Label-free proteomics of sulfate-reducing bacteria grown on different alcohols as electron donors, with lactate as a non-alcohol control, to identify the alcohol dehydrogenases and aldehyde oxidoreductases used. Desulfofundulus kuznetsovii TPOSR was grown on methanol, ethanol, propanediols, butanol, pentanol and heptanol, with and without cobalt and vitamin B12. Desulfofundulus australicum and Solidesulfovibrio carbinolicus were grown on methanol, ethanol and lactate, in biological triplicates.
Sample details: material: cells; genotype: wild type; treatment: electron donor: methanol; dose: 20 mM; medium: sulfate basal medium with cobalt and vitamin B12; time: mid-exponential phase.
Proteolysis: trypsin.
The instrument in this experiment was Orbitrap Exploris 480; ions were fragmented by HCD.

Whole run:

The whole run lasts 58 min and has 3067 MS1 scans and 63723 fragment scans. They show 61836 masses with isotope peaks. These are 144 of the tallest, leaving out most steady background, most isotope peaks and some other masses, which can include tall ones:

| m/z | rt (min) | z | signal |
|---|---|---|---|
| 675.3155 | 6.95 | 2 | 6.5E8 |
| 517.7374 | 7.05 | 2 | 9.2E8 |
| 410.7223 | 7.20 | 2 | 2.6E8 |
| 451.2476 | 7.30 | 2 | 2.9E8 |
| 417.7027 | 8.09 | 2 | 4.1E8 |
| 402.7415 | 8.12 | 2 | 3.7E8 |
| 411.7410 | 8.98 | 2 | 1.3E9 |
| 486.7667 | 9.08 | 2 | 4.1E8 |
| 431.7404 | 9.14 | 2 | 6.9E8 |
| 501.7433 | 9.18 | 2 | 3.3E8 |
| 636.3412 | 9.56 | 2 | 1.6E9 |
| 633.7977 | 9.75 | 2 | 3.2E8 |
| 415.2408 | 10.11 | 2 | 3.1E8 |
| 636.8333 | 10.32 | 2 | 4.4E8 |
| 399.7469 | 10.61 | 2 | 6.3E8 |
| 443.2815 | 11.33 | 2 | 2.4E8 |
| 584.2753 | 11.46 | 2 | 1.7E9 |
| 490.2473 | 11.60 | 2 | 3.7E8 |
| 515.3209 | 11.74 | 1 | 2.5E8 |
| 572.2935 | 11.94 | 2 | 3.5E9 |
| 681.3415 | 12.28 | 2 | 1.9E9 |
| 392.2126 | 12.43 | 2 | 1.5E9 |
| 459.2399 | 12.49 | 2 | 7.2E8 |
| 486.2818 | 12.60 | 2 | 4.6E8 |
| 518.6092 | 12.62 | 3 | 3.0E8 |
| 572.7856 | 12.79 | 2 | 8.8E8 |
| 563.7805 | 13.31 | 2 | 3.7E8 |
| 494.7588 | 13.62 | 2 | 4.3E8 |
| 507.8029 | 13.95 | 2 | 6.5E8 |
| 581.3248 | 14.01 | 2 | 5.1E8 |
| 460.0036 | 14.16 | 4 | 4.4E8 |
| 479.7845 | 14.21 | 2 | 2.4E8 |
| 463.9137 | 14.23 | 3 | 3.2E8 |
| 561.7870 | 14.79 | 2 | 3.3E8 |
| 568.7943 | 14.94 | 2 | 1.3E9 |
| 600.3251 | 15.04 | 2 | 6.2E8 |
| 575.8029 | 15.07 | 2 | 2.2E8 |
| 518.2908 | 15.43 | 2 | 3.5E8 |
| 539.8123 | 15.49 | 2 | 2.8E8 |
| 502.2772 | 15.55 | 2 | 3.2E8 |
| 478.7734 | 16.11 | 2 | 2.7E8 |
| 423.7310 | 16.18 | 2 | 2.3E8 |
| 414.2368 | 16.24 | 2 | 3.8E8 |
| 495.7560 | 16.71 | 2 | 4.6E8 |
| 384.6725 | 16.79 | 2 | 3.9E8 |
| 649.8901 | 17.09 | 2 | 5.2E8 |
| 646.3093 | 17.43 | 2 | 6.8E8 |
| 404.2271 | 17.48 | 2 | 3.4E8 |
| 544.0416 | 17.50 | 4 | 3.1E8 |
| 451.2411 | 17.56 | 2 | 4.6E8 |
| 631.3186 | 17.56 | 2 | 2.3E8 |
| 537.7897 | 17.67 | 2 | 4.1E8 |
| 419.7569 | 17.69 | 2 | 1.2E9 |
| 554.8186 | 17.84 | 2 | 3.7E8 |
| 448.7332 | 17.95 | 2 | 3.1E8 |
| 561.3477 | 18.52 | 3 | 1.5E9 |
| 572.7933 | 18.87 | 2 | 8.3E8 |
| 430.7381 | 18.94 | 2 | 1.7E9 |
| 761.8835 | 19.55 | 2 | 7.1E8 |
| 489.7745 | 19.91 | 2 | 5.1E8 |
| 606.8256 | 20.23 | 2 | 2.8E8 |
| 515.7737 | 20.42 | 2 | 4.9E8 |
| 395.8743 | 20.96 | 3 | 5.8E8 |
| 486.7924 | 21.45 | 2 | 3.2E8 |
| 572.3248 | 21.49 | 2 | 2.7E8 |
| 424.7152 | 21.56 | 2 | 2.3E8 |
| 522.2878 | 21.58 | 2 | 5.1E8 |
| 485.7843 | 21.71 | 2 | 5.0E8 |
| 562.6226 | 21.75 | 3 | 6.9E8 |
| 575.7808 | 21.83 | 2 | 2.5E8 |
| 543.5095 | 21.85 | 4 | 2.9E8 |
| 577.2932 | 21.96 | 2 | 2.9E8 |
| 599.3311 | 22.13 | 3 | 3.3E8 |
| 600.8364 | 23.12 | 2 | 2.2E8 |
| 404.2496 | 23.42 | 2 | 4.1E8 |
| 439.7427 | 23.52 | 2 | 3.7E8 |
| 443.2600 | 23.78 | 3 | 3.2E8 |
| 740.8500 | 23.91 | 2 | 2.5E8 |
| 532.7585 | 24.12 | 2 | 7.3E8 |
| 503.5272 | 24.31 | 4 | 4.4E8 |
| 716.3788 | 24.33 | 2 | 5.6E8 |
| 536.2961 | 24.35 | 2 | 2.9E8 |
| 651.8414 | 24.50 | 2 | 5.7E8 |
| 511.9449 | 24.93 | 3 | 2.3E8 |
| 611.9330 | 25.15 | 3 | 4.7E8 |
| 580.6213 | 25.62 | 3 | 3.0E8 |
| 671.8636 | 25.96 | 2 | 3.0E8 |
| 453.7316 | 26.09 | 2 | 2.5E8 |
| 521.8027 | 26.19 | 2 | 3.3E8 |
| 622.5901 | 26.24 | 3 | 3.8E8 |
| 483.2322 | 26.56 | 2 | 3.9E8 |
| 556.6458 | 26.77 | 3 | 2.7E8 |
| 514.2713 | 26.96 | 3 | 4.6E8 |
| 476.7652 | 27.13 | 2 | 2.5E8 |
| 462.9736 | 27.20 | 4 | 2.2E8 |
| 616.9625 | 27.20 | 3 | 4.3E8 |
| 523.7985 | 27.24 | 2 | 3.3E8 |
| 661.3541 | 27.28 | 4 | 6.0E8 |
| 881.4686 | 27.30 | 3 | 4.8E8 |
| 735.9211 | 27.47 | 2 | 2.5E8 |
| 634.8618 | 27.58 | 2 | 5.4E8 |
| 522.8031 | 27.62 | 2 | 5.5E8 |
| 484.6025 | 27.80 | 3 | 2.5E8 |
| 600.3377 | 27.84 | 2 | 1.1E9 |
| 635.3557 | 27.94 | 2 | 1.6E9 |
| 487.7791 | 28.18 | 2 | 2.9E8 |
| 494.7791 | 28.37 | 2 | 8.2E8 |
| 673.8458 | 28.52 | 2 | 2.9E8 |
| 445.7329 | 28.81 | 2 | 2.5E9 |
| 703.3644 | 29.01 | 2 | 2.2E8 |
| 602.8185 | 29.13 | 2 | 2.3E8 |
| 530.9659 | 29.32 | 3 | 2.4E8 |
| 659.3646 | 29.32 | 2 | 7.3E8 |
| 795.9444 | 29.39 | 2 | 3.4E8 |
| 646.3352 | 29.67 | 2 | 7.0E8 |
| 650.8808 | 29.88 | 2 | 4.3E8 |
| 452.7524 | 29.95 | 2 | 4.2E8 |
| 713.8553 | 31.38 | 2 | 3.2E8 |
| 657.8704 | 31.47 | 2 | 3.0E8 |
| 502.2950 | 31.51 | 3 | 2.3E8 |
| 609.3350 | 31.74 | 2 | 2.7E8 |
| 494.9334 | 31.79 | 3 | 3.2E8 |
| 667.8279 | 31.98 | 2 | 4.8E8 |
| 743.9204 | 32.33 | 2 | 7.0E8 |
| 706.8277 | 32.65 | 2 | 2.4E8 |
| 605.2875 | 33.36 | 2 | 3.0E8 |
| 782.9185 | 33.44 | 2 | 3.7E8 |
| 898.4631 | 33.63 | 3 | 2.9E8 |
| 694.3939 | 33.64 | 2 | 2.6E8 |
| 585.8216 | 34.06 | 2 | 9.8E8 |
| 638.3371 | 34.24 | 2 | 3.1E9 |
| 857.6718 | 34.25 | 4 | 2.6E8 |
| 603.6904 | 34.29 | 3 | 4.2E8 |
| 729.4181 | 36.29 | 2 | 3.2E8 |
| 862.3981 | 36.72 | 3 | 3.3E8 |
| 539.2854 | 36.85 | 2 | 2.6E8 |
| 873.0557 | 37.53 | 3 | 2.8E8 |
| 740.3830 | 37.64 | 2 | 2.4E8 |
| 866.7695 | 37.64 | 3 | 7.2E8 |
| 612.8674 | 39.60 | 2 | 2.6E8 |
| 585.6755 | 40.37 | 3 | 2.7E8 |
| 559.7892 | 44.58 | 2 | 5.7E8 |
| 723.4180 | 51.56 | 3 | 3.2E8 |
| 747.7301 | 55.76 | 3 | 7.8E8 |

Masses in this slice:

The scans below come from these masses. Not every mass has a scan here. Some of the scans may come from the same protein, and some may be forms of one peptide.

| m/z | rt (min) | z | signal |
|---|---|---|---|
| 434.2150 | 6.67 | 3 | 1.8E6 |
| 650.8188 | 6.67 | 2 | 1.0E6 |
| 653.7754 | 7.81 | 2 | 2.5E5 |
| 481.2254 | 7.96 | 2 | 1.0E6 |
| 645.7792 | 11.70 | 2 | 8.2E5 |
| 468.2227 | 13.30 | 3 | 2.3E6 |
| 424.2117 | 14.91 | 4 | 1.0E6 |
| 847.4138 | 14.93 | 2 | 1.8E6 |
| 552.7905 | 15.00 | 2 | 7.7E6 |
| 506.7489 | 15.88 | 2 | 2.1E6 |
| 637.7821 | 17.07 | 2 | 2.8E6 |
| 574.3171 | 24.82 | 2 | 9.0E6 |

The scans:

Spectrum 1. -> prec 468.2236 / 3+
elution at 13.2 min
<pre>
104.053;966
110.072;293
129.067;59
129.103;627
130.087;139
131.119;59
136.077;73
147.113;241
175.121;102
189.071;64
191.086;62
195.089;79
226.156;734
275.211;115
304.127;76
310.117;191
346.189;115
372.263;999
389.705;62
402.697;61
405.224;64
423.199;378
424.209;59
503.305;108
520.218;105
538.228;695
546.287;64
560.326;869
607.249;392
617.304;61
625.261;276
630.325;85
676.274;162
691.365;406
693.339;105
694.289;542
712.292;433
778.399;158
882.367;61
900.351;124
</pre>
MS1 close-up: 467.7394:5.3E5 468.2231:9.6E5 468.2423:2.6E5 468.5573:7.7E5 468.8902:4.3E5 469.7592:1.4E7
Shortlist:
* HGDLDSSMGMPKK: 99%
Peak labels: 372.263 (y3), 104.053 (immonium M), 560.326 (y5), 226.156 (internal-PK), 538.228 (b5), 129.103 (y1-H2O), 694.289 (b7-H2O), 712.292 (b7), 691.365 (y6), 607.249 (b6-H2O), 423.199 (b4), 110.072 (immonium H), 625.261 (b6), 147.113 (y1), 310.117 (b3), 778.399 (y7), 130.087 (y1-NH3), 900.351 (b9), 346.189 (y6^2), 275.211 (y2), 503.305 (y4), 520.218 (b5-H2O), 195.089 (b2), 304.127 (b6-H2O^2), 189.071 (internal-MG), 389.705 (y7^2), 424.209 (y8-H2O^2)

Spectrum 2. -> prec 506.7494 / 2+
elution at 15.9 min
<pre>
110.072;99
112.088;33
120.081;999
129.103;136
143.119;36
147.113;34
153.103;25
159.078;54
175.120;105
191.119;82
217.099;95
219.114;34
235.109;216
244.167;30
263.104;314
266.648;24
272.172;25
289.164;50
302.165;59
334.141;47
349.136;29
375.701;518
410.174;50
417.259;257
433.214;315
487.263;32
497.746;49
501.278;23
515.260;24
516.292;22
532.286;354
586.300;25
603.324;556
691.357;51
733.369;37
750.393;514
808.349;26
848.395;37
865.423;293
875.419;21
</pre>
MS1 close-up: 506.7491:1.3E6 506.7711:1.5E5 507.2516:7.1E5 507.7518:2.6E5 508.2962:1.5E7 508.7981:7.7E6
Shortlist:
* FDFADKNR: 99%
Peak labels: 120.081 (immonium F), 603.324 (y5), 375.701 (y6^2), 750.393 (y6), 532.286 (y4), 433.214 (y7^2), 263.104 (b2), 865.423 (y7), 417.259 (y3), 235.109 (a2), 175.120 (y1), 191.119 (internal-FA-CO), 302.165 (y5^2), 289.164 (y2), 410.174 (b3), 497.746 (precursor-H2O^2), 334.141 (internal-DFA), 848.395 (y7-NH3), 733.369 (y6-NH3), 219.114 (internal-FA), 112.088 (immonium R-NH3), 586.300 (y5-NH3), 515.260 (y4-NH3), 266.648 (y4^2)

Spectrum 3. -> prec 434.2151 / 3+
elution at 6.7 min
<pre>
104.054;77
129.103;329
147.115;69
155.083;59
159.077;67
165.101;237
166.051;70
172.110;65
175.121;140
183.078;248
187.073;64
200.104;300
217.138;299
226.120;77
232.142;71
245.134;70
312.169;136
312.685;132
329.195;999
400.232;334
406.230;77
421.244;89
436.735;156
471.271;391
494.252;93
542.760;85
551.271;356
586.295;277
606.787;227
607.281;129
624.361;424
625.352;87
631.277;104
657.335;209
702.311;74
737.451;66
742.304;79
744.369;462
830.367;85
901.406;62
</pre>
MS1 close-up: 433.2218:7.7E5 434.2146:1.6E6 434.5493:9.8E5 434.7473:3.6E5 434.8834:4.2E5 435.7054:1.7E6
Shortlist:
* AQNDKSADAAPGR: 99%
Peak labels: 329.195 (y3), 744.369 (y8), 471.271 (y5), 551.271 (y11^2), 400.232 (y4), 200.104 (b2), 586.295 (y6), 183.078 (b2-NH3), 165.101 (y3^2), 606.787 (y12-NH3^2), 657.335 (y7), 436.735 (y9^2), 175.121 (y1), 312.169 (y3-NH3), 494.252 (y10^2), 542.760 (y11-NH3^2), 830.367 (b8), 226.120 (internal-APG), 232.142 (y2), 159.077 (internal-SA), 172.110 (a2), 187.073 (internal-AD), 901.406 (b9), 155.083 (internal-PG)

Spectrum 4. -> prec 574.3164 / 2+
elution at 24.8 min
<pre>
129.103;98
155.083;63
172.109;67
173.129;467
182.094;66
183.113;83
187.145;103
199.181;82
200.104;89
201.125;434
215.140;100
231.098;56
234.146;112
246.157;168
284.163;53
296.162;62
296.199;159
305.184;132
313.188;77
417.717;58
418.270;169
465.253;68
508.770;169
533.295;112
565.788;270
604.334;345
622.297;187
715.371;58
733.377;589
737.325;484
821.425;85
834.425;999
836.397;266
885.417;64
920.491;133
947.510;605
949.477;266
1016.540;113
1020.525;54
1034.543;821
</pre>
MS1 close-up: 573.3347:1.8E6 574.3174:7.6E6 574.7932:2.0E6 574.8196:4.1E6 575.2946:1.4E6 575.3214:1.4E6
Shortlist:
* ISLTEADLASK: 99%
Peak labels: 834.425 (y8), 1034.543 (y10), 947.510 (y9), 733.377 (y7), 173.129 (a2), 201.125 (b2), 604.334 (y6), 418.270 (y4), 508.770 (y10-H2O^2), 296.199 (b3-H2O), 305.184 (y3), 1016.540 (y10-H2O), 234.146 (y2), 533.295 (y5), 187.145 (internal-LT-CO), 215.140 (internal-LT), 129.103 (y1-H2O), 183.113 (b2-H2O), 465.253 (y9-H2O^2), 715.371 (y7-H2O), 417.717 (y8^2), 231.098 (internal-TE)
Likely interfering peptide: QALVDFNDAR, 2+, precursor 574.79. Ions: 200.104 (b2), 246.157 (y2), 313.188 (b3), 622.297 (y5), 737.325 (y6), 836.397 (y7), 949.477 (y8)

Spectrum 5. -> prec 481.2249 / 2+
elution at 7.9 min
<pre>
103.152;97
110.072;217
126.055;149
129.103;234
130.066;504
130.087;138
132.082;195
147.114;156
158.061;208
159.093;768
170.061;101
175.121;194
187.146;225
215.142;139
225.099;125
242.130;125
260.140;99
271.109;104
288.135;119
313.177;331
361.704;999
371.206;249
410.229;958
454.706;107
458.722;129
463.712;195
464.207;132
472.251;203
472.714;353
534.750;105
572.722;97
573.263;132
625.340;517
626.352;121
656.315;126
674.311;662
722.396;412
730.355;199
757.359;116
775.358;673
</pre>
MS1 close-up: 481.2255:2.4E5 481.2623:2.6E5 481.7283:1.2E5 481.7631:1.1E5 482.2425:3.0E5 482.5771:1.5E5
Shortlist:
* WTTSDHSK: 99%
Peak labels: 159.093 (immonium W), 775.358 (y7), 674.311 (y6), 472.714 (precursor-NH3^2), 371.206 (y3), 129.103 (y1-H2O), 110.072 (immonium H), 147.114 (y1), 130.087 (y1-NH3), 573.263 (y5), 288.135 (b2), 260.140 (a2)

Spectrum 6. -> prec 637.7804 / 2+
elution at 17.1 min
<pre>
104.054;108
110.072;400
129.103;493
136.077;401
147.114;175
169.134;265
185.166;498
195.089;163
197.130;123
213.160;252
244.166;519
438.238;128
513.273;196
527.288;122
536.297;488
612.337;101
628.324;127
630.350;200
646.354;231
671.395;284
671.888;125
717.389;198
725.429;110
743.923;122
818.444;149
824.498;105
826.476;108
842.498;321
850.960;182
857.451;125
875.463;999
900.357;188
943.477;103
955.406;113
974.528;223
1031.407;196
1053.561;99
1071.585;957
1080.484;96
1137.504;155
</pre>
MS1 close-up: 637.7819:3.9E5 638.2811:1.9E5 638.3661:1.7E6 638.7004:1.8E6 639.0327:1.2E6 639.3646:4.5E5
Against scan 1, the neutral mass is about 128.10 Da lighter. Shared peaks include that scan's b2, b9 and y1. Moved by the same mass: that scan's y3 to 244.166 (y2 here).
Shortlist:
* HGDLDSSMGMPK: 90%
Peak labels: 244.166 (y2), 129.103 (y1-H2O), 110.072 (immonium H), 1031.407 (b10), 900.357 (b9), 147.114 (y1), 195.089 (b2), 1137.504 (y11), 104.054 (immonium M), 1080.484 (y10)
Likely interfering peptide: IVVDKSTVPVGTADEVRK, 3+, precursor 638.37. Ions: 213.160 (b2), 646.354 (y5), 818.444 (y7), 875.463 (y8), 974.528 (y9), 1071.585 (y10)

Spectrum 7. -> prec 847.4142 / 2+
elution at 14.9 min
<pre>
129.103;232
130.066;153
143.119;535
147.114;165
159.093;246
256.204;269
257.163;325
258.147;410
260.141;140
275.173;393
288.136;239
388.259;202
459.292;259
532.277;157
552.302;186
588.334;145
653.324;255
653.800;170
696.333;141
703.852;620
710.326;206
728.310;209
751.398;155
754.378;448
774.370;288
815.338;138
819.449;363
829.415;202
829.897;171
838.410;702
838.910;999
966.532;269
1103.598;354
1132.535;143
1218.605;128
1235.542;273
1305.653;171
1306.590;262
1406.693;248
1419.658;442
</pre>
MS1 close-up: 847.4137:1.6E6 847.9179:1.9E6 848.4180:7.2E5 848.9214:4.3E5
Compared with scan 5, the neutral mass is about 732.38 Da heavier. The peaks in common include scan 5's b2 and y1. Shifted by that mass: that scan's y3 to 1103.598 (y9 here), y5 to 1305.653 (y11 here), y6 to 1406.693 (y12 here).
Shortlist:
* WTTSDHSKYEALQK: 99%
Peak labels: 838.910 (precursor-NH3^2), 838.410 (precursor-H2O^2), 703.852 (y12^2), 754.378 (y13^2), 1419.658 (b12), 258.147 (y2-NH3), 275.173 (y2), 1103.598 (y9), 257.163 (y2-H2O), 774.370 (b13^2), 1235.542 (b10), 966.532 (y8), 1306.590 (b11), 459.292 (y4), 653.324 (y11^2), 1406.693 (y12), 159.093 (immonium W), 288.136 (b2), 129.103 (y1-H2O), 728.310 (b6), 710.326 (b12^2), 388.259 (y3), 552.302 (y9^2), 1305.653 (y11), 653.800 (b11^2), 147.114 (y1), 751.398 (y6), 588.334 (y5), 260.141 (a2), 815.338 (b7), 1218.605 (y10)

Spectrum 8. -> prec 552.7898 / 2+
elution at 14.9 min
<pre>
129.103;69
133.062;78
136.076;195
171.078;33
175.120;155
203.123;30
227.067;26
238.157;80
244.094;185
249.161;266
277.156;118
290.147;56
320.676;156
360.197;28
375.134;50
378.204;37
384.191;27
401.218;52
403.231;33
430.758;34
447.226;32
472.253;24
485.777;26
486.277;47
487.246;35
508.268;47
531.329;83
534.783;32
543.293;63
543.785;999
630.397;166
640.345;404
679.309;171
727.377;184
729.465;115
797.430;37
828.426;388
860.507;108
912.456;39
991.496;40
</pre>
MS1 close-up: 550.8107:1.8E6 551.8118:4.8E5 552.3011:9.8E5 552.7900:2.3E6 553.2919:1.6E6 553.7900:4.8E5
Shortlist:
* LYTSPAAPER: 99%
Peak labels: 543.785 (precursor-H2O^2), 640.345 (y6), 828.426 (y8), 249.161 (a2), 136.076 (immonium Y), 727.377 (y7), 320.676 (y6^2), 175.120 (y1), 277.156 (b2), 543.293 (y5), 401.218 (y3), 991.496 (y9), 912.456 (b9-H2O), 378.204 (b3), 487.246 (y9-H2O^2), 447.226 (b4-H2O), 360.197 (b3-H2O), 384.191 (y3-NH3), 472.253 (y4)

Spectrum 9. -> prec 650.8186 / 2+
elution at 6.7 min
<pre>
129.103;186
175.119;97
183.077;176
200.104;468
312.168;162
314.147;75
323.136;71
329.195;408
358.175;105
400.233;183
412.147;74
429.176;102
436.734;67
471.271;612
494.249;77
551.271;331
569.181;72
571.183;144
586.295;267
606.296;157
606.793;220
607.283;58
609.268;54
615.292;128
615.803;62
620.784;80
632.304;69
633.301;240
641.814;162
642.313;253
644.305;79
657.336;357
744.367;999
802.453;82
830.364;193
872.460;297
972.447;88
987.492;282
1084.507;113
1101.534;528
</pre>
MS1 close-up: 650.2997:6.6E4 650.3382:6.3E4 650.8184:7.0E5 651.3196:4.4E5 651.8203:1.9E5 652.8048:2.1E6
The same neutral mass as scan 3, in a different charge state and at about the same time. Recurring here: that scan's y4, y5, y6, y7, y8, y9^2, y10^2 and y11^2.
Shortlist:
* AQNDKSADAAPGR: 99%
Peak labels: 744.367 (y8), 471.271 (y5), 1101.534 (y11), 200.104 (b2), 329.195 (y3), 657.336 (y7), 551.271 (y11^2), 872.460 (y9), 987.492 (y10), 586.295 (y6), 642.313 (precursor-NH3^2), 606.793 (y12-NH3^2), 830.364 (b8), 400.233 (y4), 183.077 (b2-NH3), 312.168 (y3-NH3), 641.814 (precursor-H2O^2), 606.296 (y12-H2O^2), 1084.507 (y11-NH3), 358.175 (b7^2), 429.176 (b4), 175.119 (y1), 972.447 (b10), 644.305 (b6), 494.249 (y10^2), 314.147 (b3), 412.147 (b4-NH3), 436.734 (y9^2)

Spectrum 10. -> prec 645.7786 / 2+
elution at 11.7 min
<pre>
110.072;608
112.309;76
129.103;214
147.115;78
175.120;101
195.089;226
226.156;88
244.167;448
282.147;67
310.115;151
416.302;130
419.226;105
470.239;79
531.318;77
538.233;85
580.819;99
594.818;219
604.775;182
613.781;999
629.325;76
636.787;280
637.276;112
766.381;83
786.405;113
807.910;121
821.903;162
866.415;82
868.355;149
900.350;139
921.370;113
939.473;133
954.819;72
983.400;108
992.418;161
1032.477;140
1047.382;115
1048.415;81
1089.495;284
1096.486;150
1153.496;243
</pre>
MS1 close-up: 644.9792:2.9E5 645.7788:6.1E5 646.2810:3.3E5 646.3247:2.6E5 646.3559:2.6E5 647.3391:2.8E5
Compared with scan 6, the neutral mass is about 16.00 Da heavier. Shared peaks include that scan's b2, b9, y1 and y2. Moved by the same mass: that scan's b10 to 1047.382, y10 to 1096.486, y11 to 1153.496.
Shortlist:
* HGDLDSSMGM(+15.99)PK: 85%
* HGDLDSSM(+15.99)GMPK: 15%
The peaks do not settle the modification site.
Peak labels (top candidate): 613.781 (precursor-CH4SO^2), 110.072 (immonium H), 244.167 (y2), 1089.495 (y11-CH4SO), 636.787 (precursor-H2O^2), 1153.496 (y11), 195.089 (b2), 129.103 (y1-H2O), 310.115 (b3), 1096.486 (y10), 868.355 (y8), 1032.477 (y10-CH4SO), 900.350 (b9), 1047.382 (b10), 637.276 (precursor-NH3^2), 983.400 (b10-CH4SO), 226.156 (y2-H2O), 538.233 (b5), 147.115 (y1)

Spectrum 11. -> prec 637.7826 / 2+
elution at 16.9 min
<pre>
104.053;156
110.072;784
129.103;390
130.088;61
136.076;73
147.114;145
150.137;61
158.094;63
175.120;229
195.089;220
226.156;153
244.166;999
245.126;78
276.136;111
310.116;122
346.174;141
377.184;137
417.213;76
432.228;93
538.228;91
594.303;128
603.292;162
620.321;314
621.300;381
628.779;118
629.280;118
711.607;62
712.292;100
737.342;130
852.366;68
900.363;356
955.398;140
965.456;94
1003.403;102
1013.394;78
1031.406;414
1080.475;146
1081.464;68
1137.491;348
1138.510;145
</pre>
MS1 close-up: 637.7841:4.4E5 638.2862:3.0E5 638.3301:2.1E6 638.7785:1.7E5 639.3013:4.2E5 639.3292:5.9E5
The same precursor as scan 6 and at about the same time. Shared peaks include scan 6's b2, b9, b10, y1, y2, y10 and y11.
Shortlist:
* HGDLDSSMGMPK: 99%
Peak labels: 244.166 (y2), 110.072 (immonium H), 1031.406 (b10), 129.103 (y1-H2O), 900.363 (b9), 1137.491 (y11), 195.089 (b2), 104.053 (immonium M), 226.156 (y2-H2O), 1080.475 (y10), 147.114 (y1), 737.342 (y7), 310.116 (b3), 629.280 (precursor-NH3^2), 628.779 (precursor-H2O^2), 1003.403 (a10), 712.292 (b7), 965.456 (y9), 432.228 (y4), 538.228 (b5), 1013.394 (b10-H2O), 852.366 (y8), 130.088 (y1-NH3)

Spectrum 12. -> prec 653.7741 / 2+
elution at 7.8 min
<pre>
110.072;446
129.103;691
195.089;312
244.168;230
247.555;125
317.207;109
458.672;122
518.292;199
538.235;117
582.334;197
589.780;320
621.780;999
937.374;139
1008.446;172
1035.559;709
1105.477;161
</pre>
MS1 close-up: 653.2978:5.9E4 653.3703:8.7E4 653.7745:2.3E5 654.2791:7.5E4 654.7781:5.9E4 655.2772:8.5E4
Against scan 10, this peptide measures about 15.99 Da heavier. The peaks in common include that scan's b2, b5 and y2.
Shortlist:
* HGDLDSSM(+15.99)GM(+15.99)PK: 90%
Peak labels: 129.103 (y1-H2O), 110.072 (immonium H), 195.089 (b2), 244.168 (y2), 1105.477 (y11-CH4SO), 458.672 (b9^2), 538.235 (b5)

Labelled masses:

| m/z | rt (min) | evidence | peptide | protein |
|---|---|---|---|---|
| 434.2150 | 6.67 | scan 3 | AQNDKSADAAPGR | Cytochrome C (A0A4P6HHP7) |
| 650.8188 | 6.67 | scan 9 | AQNDKSADAAPGR | Cytochrome C (A0A4P6HHP7) |
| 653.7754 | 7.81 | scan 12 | HGDLDSSM(+15.99)GM(+15.99)PK | Cytochrome C (A0A4P6HHP7) |
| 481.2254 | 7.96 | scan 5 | WTTSDHSK | Cytochrome C (A0A4P6HHP7) |
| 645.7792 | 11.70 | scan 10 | HGDLDSSMGM(+15.99)PK (site uncertain) | Cytochrome C (A0A4P6HHP7) |
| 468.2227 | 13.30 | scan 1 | HGDLDSSMGMPKK | Cytochrome C (A0A4P6HHP7) |
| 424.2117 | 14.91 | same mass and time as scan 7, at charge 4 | WTTSDHSKYEALQK | Cytochrome C (A0A4P6HHP7) |
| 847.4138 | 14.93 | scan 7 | WTTSDHSKYEALQK | Cytochrome C (A0A4P6HHP7) |
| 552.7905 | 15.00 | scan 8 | LYTSPAAPER | Cytochrome C (A0A4P6HHP7) |
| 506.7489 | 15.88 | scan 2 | FDFADKNR | Cytochrome C (A0A4P6HHP7) |
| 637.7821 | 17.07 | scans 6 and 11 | HGDLDSSMGMPK | Cytochrome C (A0A4P6HHP7) |
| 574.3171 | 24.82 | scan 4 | ISLTEADLASK | Cytochrome C (A0A4P6HHP7) |

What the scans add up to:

- Scans 1, 2, 3, 4, 5, 6, 7, 8, 9, 10, 11 and 12: 8 peptides of Cytochrome C (C3Y92_05095, A0A4P6HHP7, Solidesulfovibrio carbinolicus). These scans cover residues 32-44, 58-71, 148-155, 227-239 and 269-289 of its 556 residues.